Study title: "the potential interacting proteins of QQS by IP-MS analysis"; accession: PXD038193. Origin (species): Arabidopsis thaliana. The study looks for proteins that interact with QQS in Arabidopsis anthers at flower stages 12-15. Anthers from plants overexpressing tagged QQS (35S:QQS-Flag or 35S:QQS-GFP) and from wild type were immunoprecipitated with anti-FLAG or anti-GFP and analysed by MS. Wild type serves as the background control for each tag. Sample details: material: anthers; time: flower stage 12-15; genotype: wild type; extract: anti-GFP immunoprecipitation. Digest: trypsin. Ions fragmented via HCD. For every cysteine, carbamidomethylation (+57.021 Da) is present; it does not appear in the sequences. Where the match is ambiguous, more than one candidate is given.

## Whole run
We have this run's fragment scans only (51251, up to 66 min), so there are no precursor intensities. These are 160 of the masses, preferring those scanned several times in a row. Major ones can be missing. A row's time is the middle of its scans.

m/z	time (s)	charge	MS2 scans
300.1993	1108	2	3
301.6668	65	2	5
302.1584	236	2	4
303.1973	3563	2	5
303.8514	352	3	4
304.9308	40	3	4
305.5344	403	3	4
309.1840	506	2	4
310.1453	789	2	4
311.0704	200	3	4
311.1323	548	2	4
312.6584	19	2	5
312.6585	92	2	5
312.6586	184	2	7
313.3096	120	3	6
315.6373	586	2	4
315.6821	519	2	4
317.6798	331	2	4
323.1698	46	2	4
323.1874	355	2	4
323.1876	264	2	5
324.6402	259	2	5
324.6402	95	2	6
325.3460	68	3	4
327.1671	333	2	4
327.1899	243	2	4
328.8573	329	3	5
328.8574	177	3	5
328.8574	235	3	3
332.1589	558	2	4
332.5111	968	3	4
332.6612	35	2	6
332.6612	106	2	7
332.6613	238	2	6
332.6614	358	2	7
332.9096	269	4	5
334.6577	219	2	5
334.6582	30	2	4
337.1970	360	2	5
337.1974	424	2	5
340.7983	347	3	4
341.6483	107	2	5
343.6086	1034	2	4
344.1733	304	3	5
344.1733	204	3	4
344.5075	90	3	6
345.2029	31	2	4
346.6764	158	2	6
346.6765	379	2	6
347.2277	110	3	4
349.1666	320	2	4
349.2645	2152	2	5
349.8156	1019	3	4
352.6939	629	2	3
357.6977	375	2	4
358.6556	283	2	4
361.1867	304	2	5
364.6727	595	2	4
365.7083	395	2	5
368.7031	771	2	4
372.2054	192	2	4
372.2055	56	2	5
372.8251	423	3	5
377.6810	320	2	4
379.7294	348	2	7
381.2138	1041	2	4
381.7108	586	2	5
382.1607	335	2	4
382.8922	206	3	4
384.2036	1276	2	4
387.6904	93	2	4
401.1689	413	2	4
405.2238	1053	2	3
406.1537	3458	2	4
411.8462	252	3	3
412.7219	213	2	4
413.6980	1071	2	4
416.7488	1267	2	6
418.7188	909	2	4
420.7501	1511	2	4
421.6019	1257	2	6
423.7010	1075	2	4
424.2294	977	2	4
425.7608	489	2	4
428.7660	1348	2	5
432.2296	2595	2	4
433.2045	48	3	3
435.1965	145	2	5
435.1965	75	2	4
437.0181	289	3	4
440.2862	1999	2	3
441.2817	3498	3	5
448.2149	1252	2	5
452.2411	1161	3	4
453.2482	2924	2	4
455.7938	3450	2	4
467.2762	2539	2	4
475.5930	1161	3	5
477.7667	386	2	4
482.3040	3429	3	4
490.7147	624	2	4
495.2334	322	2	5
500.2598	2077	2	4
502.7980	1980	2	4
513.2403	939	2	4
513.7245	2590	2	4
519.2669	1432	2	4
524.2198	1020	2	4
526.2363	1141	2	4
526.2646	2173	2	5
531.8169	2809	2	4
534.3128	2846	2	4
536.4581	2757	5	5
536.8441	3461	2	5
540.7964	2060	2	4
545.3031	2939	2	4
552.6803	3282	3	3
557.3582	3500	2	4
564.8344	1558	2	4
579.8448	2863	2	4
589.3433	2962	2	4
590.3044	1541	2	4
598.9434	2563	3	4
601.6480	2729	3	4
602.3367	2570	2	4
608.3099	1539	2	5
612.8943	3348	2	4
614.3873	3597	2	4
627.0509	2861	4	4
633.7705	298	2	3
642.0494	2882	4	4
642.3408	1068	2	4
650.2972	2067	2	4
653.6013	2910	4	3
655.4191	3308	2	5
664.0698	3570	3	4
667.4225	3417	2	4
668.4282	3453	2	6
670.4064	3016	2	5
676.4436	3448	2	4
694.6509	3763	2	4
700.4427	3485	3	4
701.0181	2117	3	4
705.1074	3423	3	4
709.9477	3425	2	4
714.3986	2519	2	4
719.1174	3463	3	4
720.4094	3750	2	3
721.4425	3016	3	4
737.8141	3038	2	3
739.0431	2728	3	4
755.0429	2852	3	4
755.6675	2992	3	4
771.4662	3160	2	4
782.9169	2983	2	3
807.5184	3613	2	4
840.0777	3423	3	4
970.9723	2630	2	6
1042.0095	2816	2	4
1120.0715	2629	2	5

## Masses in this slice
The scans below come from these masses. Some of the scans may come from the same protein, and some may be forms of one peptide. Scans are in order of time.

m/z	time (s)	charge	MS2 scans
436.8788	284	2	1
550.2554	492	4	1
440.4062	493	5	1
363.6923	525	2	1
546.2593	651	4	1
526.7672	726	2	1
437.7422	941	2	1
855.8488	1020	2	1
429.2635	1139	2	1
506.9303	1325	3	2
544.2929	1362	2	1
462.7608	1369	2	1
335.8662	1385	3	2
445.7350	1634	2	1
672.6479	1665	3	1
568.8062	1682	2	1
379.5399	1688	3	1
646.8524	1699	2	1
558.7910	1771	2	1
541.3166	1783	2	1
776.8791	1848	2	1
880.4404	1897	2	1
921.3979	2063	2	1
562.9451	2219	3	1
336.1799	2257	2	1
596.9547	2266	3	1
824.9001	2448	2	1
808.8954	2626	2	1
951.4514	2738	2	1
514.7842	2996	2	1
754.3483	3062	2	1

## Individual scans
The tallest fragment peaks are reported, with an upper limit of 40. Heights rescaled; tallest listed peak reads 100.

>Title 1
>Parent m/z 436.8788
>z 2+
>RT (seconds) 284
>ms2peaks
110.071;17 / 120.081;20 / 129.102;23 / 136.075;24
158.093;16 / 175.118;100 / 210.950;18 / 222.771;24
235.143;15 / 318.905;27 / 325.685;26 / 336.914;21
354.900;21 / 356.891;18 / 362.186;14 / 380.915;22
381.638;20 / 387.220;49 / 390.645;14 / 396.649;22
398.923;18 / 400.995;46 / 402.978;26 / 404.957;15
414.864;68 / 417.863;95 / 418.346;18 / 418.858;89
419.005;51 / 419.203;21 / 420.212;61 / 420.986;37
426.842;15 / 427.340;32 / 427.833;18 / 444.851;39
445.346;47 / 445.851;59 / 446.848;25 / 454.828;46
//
Peptide: no reliable match

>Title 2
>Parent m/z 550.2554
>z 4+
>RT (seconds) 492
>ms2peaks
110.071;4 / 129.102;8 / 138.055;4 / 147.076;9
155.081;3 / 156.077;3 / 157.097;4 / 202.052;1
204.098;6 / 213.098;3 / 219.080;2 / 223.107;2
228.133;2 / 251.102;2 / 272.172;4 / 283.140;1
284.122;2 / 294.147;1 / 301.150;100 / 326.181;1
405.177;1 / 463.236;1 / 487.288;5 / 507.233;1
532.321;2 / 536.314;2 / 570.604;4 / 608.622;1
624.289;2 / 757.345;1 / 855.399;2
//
Peptide: GVAM(ox)NPVEHPHGGGNHQHIGH, very strong, 99%
Fragment matches:
110.07 → immonium H
129.10 → a(2)
156.08 → y(1)
157.10 → b(2)
213.10 → y(2)
228.13 → b(3)
326.18 → y(3)
463.24 → y(4)
507.23 → y(10)^2
570.60 → y(16)^3
608.62 → y(17)^3
624.29 → y(12)^2
757.35 → y(14)^2
855.40 → y(16)^2

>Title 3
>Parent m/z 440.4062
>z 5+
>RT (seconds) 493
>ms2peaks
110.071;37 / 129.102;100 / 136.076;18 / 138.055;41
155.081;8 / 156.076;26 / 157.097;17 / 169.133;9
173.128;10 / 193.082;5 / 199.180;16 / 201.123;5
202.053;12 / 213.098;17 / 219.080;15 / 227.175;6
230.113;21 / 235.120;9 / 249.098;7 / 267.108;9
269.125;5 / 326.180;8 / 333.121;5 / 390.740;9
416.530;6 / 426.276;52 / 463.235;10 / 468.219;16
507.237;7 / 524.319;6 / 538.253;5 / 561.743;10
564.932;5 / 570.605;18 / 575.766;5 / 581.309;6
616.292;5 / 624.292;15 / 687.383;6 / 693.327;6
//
The same neutral mass as scan 2, at another charge and at about the same time. Shared peaks include that scan's b(2), y(1), y(2), y(3), y(4), y(10)^2, y(12)^2 and y(16)^3.
Peptide: GVAM(ox)NPVEHPHGGGNHQHIGH, very strong, 98%
Fragment matches:
110.07 → immonium H
129.10 → a(2)
156.08 → y(1)
157.10 → b(2)
213.10 → y(2)
219.08 → int. AM(ox)
235.12 → int. HP
249.10 → int. EH-18
267.11 → int. EH
326.18 → y(3)
333.12 → int. AM(ox)N
416.53 → y(12)^3
463.24 → y(4)
507.24 → y(10)^2
538.25 → y(15)^3
570.61 → y(16)^3
575.77 → y(11)^2
624.29 → y(12)^2

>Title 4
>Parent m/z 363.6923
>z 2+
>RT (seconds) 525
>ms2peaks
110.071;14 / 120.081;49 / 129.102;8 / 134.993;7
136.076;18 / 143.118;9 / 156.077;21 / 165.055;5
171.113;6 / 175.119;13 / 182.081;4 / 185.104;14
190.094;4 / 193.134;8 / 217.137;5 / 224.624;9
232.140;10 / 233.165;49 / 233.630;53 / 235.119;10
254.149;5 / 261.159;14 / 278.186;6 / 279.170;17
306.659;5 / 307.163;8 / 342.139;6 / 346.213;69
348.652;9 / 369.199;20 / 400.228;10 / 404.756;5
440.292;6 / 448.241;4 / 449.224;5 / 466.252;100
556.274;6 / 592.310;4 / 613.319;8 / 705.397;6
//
Peptide: unassigned

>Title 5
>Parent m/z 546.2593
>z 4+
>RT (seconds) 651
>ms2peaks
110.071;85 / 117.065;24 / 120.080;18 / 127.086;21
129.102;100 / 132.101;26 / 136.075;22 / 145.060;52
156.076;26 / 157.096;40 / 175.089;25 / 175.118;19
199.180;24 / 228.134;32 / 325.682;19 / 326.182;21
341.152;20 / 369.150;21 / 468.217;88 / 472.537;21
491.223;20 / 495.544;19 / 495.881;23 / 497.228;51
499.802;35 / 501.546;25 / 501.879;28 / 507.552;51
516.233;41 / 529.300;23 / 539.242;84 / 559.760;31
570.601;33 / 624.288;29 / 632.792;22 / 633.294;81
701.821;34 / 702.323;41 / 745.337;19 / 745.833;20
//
Against scan 2, this peptide measures about 15.98 Da lighter. The peaks in common include that scan's b(2), b(3), y(1), y(3), y(12)^2 and y(16)^3.
Peptide: GVAMNPVEHPHGGGNHQHIGH, moderate, 65% or something unlisted, very weak, 35%
Fragment matches:
110.07 → immonium H
129.10 → a(2)
156.08 → y(1)
157.10 → b(2)
228.13 → b(3)
326.18 → y(3)
468.22 → b(9)^2
570.60 → y(16)^3
624.29 → y(12)^2
633.29 → b(13)-18^2

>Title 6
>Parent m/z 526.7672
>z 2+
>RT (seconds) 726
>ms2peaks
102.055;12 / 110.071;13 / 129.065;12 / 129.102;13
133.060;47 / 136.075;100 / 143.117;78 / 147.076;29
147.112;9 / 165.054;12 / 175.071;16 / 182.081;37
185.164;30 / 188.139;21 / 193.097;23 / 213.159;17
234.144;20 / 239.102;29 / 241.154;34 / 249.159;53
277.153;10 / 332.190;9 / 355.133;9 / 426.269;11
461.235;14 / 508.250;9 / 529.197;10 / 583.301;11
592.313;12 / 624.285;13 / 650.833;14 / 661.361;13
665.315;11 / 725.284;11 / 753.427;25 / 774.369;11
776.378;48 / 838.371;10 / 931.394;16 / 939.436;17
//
Peptide: IYDTVENAK, very strong, 99%
Fragment matches:
102.06 → immonium E
129.10 → y(1)-18
136.08 → immonium Y
147.11 → y(1)
249.16 → a(2)
277.15 → b(2)
332.19 → y(3)
461.24 → y(4)
661.36 → y(6)
776.38 → y(7)
939.44 → y(8)

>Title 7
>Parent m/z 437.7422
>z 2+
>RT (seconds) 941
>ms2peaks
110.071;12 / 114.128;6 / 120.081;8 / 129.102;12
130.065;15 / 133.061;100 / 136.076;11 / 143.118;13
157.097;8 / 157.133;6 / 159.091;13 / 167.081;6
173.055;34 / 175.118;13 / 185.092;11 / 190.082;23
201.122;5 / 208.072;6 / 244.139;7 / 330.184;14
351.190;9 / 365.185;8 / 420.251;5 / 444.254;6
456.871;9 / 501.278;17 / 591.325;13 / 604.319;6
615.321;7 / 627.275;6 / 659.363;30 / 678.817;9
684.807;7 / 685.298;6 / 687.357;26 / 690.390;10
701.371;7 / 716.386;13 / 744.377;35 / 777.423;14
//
Peptide: PSVGPVYR, strong, 85% or something unlisted, very weak, 15%
Fragment matches:
136.08 → immonium Y
157.10 → a(2)
167.08 → b(2)-18
175.12 → y(1)
185.09 → b(2)
591.33 → y(5)
690.39 → y(6)
777.42 → y(7)

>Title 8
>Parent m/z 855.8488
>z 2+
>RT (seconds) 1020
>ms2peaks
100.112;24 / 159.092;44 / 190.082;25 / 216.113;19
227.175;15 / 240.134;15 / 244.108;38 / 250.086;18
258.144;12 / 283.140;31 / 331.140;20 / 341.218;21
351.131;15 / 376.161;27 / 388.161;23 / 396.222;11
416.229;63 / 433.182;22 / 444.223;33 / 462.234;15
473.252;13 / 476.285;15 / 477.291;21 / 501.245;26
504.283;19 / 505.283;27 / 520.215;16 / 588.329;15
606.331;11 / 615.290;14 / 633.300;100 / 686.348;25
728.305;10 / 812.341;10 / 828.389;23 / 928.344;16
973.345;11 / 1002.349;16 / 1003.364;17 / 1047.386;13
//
Peptide: none found

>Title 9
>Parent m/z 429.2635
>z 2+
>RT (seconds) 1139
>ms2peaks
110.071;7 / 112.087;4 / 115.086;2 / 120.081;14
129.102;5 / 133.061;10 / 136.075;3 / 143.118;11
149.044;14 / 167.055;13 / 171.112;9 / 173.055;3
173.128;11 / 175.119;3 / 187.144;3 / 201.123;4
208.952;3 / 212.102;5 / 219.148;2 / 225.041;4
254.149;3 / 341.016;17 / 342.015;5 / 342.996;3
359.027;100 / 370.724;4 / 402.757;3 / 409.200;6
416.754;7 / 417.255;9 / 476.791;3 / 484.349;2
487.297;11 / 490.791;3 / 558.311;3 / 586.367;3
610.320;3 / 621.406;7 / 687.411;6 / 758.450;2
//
Peptide: VATVQAIR, very strong, 99%
Fragment matches:
112.09 → immonium R-17
143.12 → a(2)
171.11 → b(2)
175.12 → y(1)
254.15 → b(3)-18
370.72 → y(7)-18^2
487.30 → y(4)
586.37 → y(5)
687.41 → y(6)
758.45 → y(7)

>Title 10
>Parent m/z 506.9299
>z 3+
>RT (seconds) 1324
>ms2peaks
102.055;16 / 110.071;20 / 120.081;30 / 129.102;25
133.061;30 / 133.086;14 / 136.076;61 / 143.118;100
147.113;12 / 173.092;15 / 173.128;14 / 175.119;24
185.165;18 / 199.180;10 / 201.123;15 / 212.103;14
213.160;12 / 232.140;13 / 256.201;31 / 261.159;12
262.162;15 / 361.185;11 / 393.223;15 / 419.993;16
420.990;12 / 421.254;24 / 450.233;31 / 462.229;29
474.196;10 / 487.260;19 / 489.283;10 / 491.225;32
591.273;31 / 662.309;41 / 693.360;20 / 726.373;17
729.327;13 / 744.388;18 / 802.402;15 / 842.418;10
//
Peptide: KQSLEASLAETEGR, very strong, 99%
Fragment matches:
102.06 → immonium E
120.08 → b(2)-18^2
175.12 → y(1)
232.14 → y(2)
361.19 → y(3)
462.23 → y(4)
591.27 → y(5)
662.31 → y(6)
726.37 → b(7)-18
744.39 → b(7)

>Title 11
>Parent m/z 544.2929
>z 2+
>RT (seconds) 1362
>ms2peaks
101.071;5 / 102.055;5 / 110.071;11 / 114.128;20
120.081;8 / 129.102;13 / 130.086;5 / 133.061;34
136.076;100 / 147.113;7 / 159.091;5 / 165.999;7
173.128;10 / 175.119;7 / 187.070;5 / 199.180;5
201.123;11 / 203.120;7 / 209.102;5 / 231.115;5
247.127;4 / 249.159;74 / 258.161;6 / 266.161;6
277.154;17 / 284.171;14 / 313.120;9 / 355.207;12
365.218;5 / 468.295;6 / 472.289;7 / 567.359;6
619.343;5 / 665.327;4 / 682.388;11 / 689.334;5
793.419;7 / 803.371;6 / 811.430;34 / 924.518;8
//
Peptide: YLEDVIAHK, very strong, 99%
Fragment matches:
102.06 → immonium E
110.07 → immonium H
129.10 → y(1)-18
130.09 → y(1)-17
136.08 → immonium Y
147.11 → y(1)
209.10 → int. AH
249.16 → a(2)
266.16 → y(2)-18
277.15 → b(2)
284.17 → y(2)
355.21 → y(3)
468.30 → y(4)
567.36 → y(5)
682.39 → y(6)
793.42 → y(7)-18
811.43 → y(7)
924.52 → y(8)

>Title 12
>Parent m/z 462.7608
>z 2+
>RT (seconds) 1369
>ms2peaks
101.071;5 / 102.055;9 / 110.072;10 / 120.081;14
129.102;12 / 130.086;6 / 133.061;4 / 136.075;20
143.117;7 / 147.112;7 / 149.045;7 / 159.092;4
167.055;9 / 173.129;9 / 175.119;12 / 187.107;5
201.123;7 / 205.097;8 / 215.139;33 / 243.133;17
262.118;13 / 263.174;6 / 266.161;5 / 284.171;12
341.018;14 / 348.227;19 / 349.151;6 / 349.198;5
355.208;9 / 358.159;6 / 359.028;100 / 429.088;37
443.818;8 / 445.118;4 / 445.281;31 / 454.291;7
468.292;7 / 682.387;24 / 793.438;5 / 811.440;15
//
Against scan 11, this peptide measures about 163.06 Da lighter. Shared peaks include that scan's y(1), y(2), y(3), y(4) and y(6).
Peptide: LEDVIAHK, very strong, 99%
Fragment matches:
102.06 → immonium E
110.07 → immonium H
129.10 → y(1)-18
130.09 → y(1)-17
147.11 → y(1)
215.14 → a(2)
243.13 → b(2)
266.16 → y(2)-18
284.17 → y(2)
355.21 → y(3)
358.16 → b(3)
468.29 → y(4)
682.39 → y(6)

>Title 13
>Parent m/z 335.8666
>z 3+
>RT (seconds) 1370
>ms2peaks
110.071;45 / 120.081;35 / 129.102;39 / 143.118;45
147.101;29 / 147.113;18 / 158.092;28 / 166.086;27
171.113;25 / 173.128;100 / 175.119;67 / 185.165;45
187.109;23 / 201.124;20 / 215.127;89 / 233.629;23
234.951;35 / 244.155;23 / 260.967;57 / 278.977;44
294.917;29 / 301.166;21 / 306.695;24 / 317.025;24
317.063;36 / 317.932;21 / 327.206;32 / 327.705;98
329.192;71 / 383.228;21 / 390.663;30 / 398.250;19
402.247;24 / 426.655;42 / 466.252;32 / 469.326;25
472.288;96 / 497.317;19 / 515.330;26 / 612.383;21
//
Peptide: VIDVLHPGR, weak, 50% or something unlisted, weak, 50%
Fragment matches:
110.07 → immonium H
158.09 → y(1)-17
175.12 → y(1)
185.17 → a(2)
233.63 → y(4)^2
329.19 → y(3)
466.25 → y(4)

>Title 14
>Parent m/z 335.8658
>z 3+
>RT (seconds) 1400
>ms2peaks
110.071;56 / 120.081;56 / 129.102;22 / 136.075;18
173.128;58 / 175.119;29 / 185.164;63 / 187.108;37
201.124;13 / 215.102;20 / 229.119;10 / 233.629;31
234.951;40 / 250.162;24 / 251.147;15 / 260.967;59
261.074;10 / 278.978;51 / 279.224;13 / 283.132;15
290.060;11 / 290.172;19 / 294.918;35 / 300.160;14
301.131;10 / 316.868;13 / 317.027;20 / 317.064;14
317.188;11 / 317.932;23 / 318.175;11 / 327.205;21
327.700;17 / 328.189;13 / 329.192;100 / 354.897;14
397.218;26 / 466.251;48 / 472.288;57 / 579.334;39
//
Peptide: VIDVLHPGR, very strong, 99%
Fragment matches:
110.07 → immonium H
175.12 → y(1)
185.16 → a(2)
233.63 → y(4)^2
290.17 → y(5)^2
328.19 → b(3)
329.19 → y(3)
397.22 → y(7)^2
466.25 → y(4)
579.33 → y(5)

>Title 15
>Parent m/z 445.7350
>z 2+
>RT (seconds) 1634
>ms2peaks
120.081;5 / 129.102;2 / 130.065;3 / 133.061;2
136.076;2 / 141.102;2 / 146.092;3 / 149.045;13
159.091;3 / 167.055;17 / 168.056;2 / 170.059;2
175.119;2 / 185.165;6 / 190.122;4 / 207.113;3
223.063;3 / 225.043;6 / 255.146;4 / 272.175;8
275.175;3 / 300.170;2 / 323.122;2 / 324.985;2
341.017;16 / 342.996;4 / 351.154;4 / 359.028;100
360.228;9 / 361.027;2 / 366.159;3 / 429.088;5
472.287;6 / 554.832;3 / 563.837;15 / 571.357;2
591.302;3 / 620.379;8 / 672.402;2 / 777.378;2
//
Peptide: unknown

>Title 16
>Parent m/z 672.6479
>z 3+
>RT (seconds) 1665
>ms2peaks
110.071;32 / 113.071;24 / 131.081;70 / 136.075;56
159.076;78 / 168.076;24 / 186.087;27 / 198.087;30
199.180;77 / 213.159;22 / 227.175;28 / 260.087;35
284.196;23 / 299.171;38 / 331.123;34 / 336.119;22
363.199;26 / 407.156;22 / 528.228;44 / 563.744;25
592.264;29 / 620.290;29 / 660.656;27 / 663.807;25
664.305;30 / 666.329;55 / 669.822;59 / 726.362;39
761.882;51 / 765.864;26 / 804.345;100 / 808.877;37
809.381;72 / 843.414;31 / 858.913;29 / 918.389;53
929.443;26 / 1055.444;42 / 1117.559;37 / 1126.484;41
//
Peptide: ASGDYAIVIAHNPDNDTSR, strong, 90%
Fragment matches:
110.07 → immonium H
131.08 → a(2)
136.08 → immonium Y
159.08 → b(2)
198.09 → b(3)-18
213.16 → int. IV
260.09 → int. SGD
284.20 → int. AIV
331.12 → b(4)
336.12 → int. GDY
363.20 → y(3)
407.16 → int. GDYA
528.23 → y(9)^2
563.74 → y(10)^2
592.26 → y(5)
620.29 → y(11)^2
669.82 → y(12)^2
726.36 → y(13)^2
761.88 → y(14)^2
804.35 → y(7)
843.41 → y(15)^2
918.39 → y(8)
929.44 → y(17)^2
1055.44 → y(9)
1126.48 → y(10)

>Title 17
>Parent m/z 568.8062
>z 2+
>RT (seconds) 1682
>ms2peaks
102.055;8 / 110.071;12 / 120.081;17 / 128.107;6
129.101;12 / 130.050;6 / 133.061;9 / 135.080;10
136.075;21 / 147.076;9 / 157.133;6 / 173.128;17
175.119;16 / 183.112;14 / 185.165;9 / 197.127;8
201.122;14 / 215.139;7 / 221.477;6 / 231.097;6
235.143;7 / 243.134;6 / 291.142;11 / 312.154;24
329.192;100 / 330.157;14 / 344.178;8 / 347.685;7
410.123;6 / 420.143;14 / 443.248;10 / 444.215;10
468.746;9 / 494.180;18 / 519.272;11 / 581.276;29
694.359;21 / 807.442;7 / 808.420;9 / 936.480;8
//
Peptide: VTEIIHDPGR, very strong, 99%
Fragment matches:
102.06 → immonium E
110.07 → immonium H
173.13 → a(2)
175.12 → y(1)
183.11 → b(2)-18
201.12 → b(2)
215.14 → int. EI-28
231.10 → int. TE
243.13 → int. EI
291.14 → y(5)^2
312.15 → b(3)-18
329.19 → y(3)
344.18 → int. TEI
347.69 → y(6)^2
443.25 → b(4)
444.22 → y(4)
468.75 → y(8)^2
519.27 → y(9)^2
581.28 → y(5)
694.36 → y(6)
807.44 → y(7)
808.42 → b(7)
936.48 → y(8)

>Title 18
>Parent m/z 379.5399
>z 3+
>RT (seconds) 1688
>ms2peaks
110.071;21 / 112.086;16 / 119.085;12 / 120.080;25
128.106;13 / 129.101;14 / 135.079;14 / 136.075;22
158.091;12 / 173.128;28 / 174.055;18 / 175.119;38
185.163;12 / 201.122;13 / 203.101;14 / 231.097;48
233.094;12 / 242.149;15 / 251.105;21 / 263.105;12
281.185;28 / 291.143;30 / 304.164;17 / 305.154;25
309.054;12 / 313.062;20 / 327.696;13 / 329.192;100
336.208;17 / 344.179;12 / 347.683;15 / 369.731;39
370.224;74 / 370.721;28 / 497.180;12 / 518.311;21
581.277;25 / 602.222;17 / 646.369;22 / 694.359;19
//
The same neutral mass as scan 17, at another charge and at about the same time. Recurring here: scan 17's b(2), y(1), y(3), y(5), y(5)^2, y(6) and y(6)^2.
Peptide: VTEIIHDPGR, very strong, 98%
Fragment matches:
110.07 → immonium H
112.09 → immonium R-17
158.09 → y(1)-17
173.13 → a(2)
175.12 → y(1)
201.12 → b(2)
291.14 → y(5)^2
329.19 → y(3)
344.18 → int. TEI
347.68 → y(6)^2
581.28 → y(5)
694.36 → y(6)

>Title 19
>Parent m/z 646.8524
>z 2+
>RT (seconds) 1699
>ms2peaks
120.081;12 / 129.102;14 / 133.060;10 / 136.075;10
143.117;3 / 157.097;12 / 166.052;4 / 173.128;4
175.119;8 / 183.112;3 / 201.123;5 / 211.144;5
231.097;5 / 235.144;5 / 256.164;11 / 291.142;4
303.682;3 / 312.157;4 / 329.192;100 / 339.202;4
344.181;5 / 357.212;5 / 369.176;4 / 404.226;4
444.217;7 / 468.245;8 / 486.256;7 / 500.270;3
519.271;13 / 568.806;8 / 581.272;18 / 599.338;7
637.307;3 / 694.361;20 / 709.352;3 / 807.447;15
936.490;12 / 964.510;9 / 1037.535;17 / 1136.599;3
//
Relative to scan 18, the neutral mass is about 156.09 Da heavier. The peaks in common include scan 18's y(1), y(3), y(5) and y(6). Shifted by that mass: scan 18's b(2) to 357.21 (b(4) here).
Peptide: GVVTEIIHDPGR, very strong, 99%
Fragment matches:
129.10 → a(2)
157.10 → b(2)
173.13 → int. VT-28
175.12 → y(1)
183.11 → int. VT-18
201.12 → int. VT
231.10 → int. TE
256.16 → b(3)
329.19 → y(3)
339.20 → b(4)-18
344.18 → int. TEI
357.21 → b(4)
404.23 → y(7)^2
444.22 → y(4)
468.25 → b(5)-18
486.26 → b(5)
519.27 → y(9)^2
568.81 → y(10)^2
581.27 → y(5)
599.34 → b(6)
694.36 → y(6)
807.45 → y(7)
936.49 → y(8)
964.51 → b(9)
1037.54 → y(9)
1136.60 → y(10)

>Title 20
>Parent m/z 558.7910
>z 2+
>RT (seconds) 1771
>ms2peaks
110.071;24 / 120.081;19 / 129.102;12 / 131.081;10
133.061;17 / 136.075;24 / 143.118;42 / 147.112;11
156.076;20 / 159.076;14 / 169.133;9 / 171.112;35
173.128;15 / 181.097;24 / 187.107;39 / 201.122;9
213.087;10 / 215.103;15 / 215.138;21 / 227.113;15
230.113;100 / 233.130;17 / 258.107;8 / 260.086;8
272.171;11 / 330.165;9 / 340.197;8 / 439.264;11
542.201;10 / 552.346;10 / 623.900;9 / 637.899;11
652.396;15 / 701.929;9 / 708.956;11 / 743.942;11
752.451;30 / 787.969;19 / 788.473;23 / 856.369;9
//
Peptide: ASGDYAIVIAH, strong, 90%
Fragment matches:
110.07 → immonium H
131.08 → a(2)
136.08 → immonium Y
156.08 → y(1)
159.08 → b(2)
227.11 → y(2)
340.20 → y(3)
439.26 → y(4)
552.35 → y(5)

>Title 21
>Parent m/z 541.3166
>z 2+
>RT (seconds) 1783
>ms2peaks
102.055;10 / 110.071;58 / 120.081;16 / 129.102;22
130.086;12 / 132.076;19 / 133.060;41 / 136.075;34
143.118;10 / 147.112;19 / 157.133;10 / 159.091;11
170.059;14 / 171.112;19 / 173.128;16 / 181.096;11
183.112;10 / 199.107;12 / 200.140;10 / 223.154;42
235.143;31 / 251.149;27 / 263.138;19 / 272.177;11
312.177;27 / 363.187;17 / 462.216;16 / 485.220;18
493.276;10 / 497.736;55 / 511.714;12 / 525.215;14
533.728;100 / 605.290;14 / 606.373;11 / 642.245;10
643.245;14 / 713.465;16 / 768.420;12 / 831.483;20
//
Peptide: HIELILSEK, very strong, 98%
Fragment matches:
102.06 → immonium E
110.07 → immonium H
129.10 → y(1)-18
130.09 → y(1)-17
147.11 → y(1)
223.15 → a(2)
251.15 → b(2)
363.19 → y(3)
493.28 → b(4)
831.48 → y(7)

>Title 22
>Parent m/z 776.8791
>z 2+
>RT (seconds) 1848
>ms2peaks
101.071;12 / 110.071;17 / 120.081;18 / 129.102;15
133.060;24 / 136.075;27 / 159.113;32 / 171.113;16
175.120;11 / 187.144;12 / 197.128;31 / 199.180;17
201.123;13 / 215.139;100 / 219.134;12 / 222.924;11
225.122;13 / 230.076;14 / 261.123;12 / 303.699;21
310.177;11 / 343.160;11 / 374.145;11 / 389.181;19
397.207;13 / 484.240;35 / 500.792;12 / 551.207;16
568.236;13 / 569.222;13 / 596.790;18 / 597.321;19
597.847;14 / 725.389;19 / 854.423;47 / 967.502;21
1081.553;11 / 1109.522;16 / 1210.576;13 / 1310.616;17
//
Peptide: EIDNNIEQISSYK, very strong, 99%
Fragment matches:
101.07 → immonium Q
129.10 → y(1)-18
136.08 → immonium Y
201.12 → int. IS
215.14 → a(2)
225.12 → b(2)-18
230.08 → int. DN
310.18 → y(2)
343.16 → int. IDN
397.21 → y(3)
484.24 → y(4)
568.24 → b(5)-18
569.22 → b(5)-17
597.32 → y(5)
725.39 → y(6)
854.42 → y(7)
967.50 → y(8)
1081.55 → y(9)
1310.62 → y(11)

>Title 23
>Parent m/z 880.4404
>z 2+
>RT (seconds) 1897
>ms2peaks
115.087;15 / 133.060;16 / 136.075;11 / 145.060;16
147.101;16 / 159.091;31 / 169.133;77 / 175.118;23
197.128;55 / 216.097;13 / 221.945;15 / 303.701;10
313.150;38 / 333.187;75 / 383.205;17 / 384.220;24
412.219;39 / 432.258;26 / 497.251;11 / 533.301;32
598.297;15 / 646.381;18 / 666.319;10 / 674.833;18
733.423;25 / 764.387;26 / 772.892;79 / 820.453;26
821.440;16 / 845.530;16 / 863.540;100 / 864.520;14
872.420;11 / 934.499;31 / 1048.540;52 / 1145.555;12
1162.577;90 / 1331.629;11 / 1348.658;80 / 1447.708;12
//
Peptide: SGAPVWNNNSSLTVGTR, very strong, 99%
Fragment matches:
145.06 → b(2)
159.09 → immonium W
169.13 → int. PV-28
175.12 → y(1)
197.13 → int. PV
216.10 → b(3)
313.15 → b(4)
333.19 → y(3)
383.21 → int. PVW
412.22 → b(5)
432.26 → y(4)
497.25 → int. PVWN
533.30 → y(5)
598.30 → b(6)
646.38 → y(6)
666.32 → y(12)-17^2
674.83 → y(12)^2
733.42 → y(7)
764.39 → y(14)-17^2
772.89 → y(14)^2
820.45 → y(8)
934.50 → y(9)
1048.54 → y(10)
1145.56 → y(11)-17
1162.58 → y(11)
1331.63 → y(12)-17
1348.66 → y(12)
1447.71 → y(13)

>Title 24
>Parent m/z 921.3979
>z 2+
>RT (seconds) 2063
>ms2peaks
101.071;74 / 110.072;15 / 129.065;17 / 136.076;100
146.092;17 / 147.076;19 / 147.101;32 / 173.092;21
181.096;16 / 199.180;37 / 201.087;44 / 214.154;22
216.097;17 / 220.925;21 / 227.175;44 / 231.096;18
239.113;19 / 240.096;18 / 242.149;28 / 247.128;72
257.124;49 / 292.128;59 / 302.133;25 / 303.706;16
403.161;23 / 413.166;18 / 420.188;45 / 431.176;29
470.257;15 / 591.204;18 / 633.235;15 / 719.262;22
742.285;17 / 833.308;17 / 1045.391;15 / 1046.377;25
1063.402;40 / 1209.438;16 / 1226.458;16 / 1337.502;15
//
Peptide: AETECQNTEYQQLLD, very strong, 99%
Fragment matches:
101.07 → immonium Q
136.08 → immonium Y
173.09 → a(2)
199.18 → int. LL-28
201.09 → b(2)
214.15 → int. QL-28
216.10 → int. NT
227.18 → int. LL
231.10 → int. ET
242.15 → int. QL
247.13 → y(2)
257.12 → int. QQ
292.13 → int. YQ
302.13 → b(3)
413.17 → b(4)-18
420.19 → int. YQQ
431.18 → b(4)
470.26 → y(4)-18
591.20 → b(5)
719.26 → b(6)
833.31 → b(7)
1045.39 → b(9)-18
1046.38 → b(9)-17
1063.40 → b(9)
1209.44 → b(10)-17
1226.46 → b(10)
1337.50 → b(11)-17

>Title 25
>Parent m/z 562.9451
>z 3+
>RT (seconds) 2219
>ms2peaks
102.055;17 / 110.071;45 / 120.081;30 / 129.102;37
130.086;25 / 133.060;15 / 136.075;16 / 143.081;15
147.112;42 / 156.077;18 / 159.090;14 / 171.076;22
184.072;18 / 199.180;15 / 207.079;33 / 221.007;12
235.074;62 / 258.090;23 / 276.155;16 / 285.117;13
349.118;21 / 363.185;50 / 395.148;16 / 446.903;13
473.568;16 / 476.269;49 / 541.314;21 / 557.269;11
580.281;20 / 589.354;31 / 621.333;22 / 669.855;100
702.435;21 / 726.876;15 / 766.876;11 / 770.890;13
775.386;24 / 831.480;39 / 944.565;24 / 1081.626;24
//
Against scan 21, the neutral mass is about 605.19 Da heavier. The peaks in common include scan 21's y(1), y(3) and y(7).
Peptide: M(ox)SNPCHIELILSEK, very strong, 99%
Fragment matches:
102.06 → immonium E
110.07 → immonium H
129.10 → y(1)-18
130.09 → y(1)-17
147.11 → y(1)
171.08 → b(2)-64
207.08 → a(2)
235.07 → b(2)
258.09 → int. PC
276.16 → y(2)
285.12 → b(3)-64
349.12 → b(3)
363.19 → y(3)
395.15 → int. PCH
446.90 → y(11)^3
476.27 → y(4)
541.31 → y(9)^2
557.27 → p-17^3
589.35 → y(5)
621.33 → y(10)^2
669.86 → y(11)^2
702.44 → y(6)
726.88 → y(12)^2
831.48 → y(7)
944.57 → y(8)
1081.63 → y(9)

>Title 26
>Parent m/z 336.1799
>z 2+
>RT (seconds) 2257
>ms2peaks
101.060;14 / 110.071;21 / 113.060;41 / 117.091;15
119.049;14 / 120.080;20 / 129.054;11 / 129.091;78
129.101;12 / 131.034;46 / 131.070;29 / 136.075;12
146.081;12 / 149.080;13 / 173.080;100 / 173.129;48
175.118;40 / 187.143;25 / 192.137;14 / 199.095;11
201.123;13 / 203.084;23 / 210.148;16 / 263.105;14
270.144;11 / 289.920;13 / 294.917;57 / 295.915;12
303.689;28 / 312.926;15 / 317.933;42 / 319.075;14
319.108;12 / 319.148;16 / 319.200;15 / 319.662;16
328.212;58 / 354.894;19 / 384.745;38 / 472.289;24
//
Peptide: unassigned

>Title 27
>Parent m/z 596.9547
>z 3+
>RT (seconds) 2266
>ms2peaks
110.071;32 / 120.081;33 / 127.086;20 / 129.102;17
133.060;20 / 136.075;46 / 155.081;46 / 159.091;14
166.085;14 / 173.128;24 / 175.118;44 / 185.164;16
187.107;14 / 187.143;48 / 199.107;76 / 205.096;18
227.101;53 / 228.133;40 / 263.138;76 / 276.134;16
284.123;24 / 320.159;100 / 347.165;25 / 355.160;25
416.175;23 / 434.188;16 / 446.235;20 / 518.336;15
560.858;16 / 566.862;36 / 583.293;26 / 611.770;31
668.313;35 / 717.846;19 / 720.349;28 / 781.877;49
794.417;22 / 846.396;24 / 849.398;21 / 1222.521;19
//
Peptide: PEGAVICNVEHHVGDR, very strong, 99%
Fragment matches:
110.07 → immonium H
175.12 → y(1)
199.11 → a(2)
227.10 → b(2)
228.13 → int. GAV
284.12 → b(3)
347.17 → y(3)
355.16 → b(4)
446.24 → y(4)
583.29 → y(5)
611.77 → y(10)^2
668.31 → y(11)^2
717.85 → y(12)^2
720.35 → y(6)
781.88 → y(14)^2
846.40 → y(15)^2
849.40 → y(7)

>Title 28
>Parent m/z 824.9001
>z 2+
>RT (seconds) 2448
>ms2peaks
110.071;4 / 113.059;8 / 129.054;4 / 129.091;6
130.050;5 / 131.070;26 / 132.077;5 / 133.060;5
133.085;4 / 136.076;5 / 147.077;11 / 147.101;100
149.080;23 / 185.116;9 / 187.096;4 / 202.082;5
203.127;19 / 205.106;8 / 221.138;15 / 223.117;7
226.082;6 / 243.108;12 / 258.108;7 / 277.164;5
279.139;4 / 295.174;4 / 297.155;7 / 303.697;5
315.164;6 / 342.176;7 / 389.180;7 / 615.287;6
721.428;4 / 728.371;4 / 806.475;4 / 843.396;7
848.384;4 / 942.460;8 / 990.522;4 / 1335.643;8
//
Peptide: no confident match

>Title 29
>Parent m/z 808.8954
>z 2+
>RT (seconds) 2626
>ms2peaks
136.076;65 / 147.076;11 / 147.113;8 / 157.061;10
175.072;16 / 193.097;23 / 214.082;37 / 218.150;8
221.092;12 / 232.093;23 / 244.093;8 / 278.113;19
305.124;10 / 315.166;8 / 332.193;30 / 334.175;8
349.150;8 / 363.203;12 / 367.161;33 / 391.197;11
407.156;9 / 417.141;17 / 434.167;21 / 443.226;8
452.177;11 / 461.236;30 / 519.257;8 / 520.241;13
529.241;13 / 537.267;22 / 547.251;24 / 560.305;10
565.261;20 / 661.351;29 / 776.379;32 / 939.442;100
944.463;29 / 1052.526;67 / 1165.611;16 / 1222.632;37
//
Compared with scan 6, the neutral mass is about 564.26 Da heavier. The peaks in common include scan 6's y(1), y(3), y(4), y(6), y(7) and y(8).
Peptide: SSGYGLIYDTVENAK, very strong, 99%
Fragment matches:
136.08 → immonium Y
147.08 → a(2)
147.11 → y(1)
157.06 → b(2)-18
175.07 → b(2)
193.10 → int. GY-28
214.08 → b(3)-18
218.15 → y(2)
221.09 → int. GY
232.09 → b(3)
244.09 → int. EN
278.11 → int. GYG
315.17 → y(3)-17
332.19 → y(3)
334.18 → int. YGL
391.20 → int. GYGL
434.17 → b(5)-18
443.23 → y(4)-18
452.18 → b(5)
461.24 → y(4)
537.27 → a(6)
547.25 → b(6)-18
560.31 → y(5)
565.26 → b(6)
661.35 → y(6)
776.38 → y(7)
939.44 → y(8)
1052.53 → y(9)
1165.61 → y(10)
1222.63 → y(11)

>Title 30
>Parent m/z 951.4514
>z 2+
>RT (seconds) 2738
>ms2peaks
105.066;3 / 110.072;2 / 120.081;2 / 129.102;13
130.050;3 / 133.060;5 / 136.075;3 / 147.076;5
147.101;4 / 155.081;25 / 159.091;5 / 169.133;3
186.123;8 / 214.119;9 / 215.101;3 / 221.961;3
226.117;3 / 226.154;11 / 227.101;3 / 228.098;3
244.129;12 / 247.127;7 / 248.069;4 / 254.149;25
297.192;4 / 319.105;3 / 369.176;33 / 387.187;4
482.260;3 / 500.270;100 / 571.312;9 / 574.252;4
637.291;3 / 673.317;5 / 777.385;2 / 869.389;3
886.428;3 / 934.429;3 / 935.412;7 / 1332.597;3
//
Peptide: NVSTGDVNVEMNAAPGVDL, strong, 90%
Fragment matches:
155.08 → int. PG
186.12 → a(2)
214.12 → b(2)
215.10 → int. DV
226.12 → int. APG
247.13 → y(2)
254.15 → int. PGV
369.18 → int. PGVD
482.26 → y(5)-18
500.27 → y(5)
571.31 → y(6)
574.25 → b(6)
673.32 → b(7)
869.39 → b(9)-17
886.43 → b(9)

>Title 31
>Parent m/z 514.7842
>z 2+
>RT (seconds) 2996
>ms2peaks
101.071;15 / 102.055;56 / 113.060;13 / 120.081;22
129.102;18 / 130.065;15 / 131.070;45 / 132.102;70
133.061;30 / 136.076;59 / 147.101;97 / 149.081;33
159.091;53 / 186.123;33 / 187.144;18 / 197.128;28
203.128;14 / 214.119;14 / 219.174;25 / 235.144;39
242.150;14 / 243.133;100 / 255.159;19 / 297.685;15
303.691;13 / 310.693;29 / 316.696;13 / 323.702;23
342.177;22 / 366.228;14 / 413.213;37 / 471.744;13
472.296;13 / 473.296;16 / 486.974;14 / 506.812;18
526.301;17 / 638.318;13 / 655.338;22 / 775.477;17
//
Peptide: NVQALEIEL, very strong, 99%
Fragment matches:
101.07 → immonium Q
102.06 → immonium E
132.10 → y(1)
186.12 → a(2)
214.12 → b(2)
243.13 → y(2)-18
342.18 → b(3)
413.21 → b(4)
526.30 → b(5)
638.32 → b(6)-17
655.34 → b(6)

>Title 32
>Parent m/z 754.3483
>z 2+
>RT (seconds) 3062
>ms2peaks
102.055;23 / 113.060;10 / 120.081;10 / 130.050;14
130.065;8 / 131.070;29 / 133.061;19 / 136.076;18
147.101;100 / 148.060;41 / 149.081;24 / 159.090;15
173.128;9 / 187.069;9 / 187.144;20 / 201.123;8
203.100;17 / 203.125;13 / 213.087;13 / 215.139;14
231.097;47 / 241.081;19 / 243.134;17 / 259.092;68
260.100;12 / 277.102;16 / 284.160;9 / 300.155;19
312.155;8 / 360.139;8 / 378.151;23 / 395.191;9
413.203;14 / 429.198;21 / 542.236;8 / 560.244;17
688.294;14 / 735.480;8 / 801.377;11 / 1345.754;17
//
Peptide: ADLEMQIESLTEE, very strong, 99%
Fragment matches:
102.06 → immonium E
130.05 → y(1)-18
148.06 → y(1)
187.07 → b(2)
259.09 → y(2)-18
277.10 → y(2)
300.16 → b(3)
360.14 → y(3)-18
378.15 → y(3)
429.20 → b(4)
542.24 → b(5)-18
560.24 → b(5)
688.29 → b(6)
801.38 → b(7)

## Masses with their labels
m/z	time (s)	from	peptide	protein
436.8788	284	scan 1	unassigned	-
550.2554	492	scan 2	GVAM(ox)NPVEHPHGGGNHQHIGH	RPL8C (or a close relative)
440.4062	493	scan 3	GVAM(ox)NPVEHPHGGGNHQHIGH	RPL8C (or a close relative)
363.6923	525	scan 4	unassigned	-
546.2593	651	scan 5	GVAMNPVEHPHGGGNHQHIGH (uncertain)	RPL8C (or a close relative), if the peptide is right
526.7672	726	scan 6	IYDTVENAK	RPS24B
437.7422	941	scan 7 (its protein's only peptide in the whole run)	PSVGPVYR	LACS1 (or a close relative) (rests on one peptide)
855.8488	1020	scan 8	unassigned	-
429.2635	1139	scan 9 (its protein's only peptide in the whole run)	VATVQAIR	KAS2 (rests on one peptide)
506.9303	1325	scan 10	KQSLEASLAETEGR	KRT10 of Homo sapiens (or a close relative), a contaminant
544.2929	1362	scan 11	YLEDVIAHK	RPL17A (or a close relative)
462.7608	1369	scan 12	LEDVIAHK	RPL17A (or a close relative)
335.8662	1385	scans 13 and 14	VIDVLHPGR	RPS24B (or a close relative)
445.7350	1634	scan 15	unassigned	-
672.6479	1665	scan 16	ASGDYAIVIAHNPDNDTSR	RPL8C
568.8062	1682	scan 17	VTEIIHDPGR	RPL8C (or a close relative)
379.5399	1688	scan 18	VTEIIHDPGR	RPL8C (or a close relative)
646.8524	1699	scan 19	GVVTEIIHDPGR	RPL8C (or a close relative)
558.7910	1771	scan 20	ASGDYAIVIAH	RPL8C (or a close relative)
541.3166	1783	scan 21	HIELILSEK	RPL17A (or a close relative)
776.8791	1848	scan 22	EIDNNIEQISSYK	KRT10 of Homo sapiens (or a close relative), a contaminant
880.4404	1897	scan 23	SGAPVWNNNSSLTVGTR	CAT1
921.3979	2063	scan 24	AETECQNTEYQQLLD	KRT10 of Homo sapiens (or a close relative), a contaminant
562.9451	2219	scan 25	M(ox)SNPCHIELILSEK	RPL17A (or a close relative)
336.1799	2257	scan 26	unassigned	-
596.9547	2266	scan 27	PEGAVICNVEHHVGDR	RPL8C
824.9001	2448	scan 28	unassigned	-
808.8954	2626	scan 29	SSGYGLIYDTVENAK	RPS24B
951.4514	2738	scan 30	NVSTGDVNVEMNAAPGVDL	KRT10 of Homo sapiens (or a close relative), a contaminant
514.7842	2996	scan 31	NVQALEIEL	KRT10 of Homo sapiens (or a close relative), a contaminant
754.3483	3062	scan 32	ADLEMQIESLTEE	KRT10 of Homo sapiens (or a close relative), a contaminant

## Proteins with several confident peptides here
- Scans 2, 3, 16, 17, 18, 19, 20 and 27: 6 peptides of Large ribosomal subunit protein uL2x (RPL8C, Q42064). These scans cover residues 43-54, 108-123, 129-147 and 201-221 of its 258 residues. 4 of the peptides could also come from a close relative. Scan 5 may belong here too.
- Scans 6, 14 and 29: 3 peptides of Small ribosomal subunit protein eS24y (RPS24B, Q8LC83). These scans cover residues 25-33 and 71-85 of its 133 residues. 1 of the peptides could also come from a close relative. Scan 13 may belong here too.
- Scans 10, 22, 24, 30, 31 and 32: 6 peptides of Keratin, type I cytoskeletal 10 (KRT10, P13645, Homo sapiens), a common contaminant. These scans cover residues 267-279, 296-314, 350-362, 371-379, 386-399 and 423-437 of its 584 residues.
- Scans 11, 12, 21 and 25: 4 peptides of Large ribosomal subunit protein uL22z (RPL17A, Q93VI3). These scans cover residues 47-55 and 141-154 of its 176 residues. Each could also come from a close relative.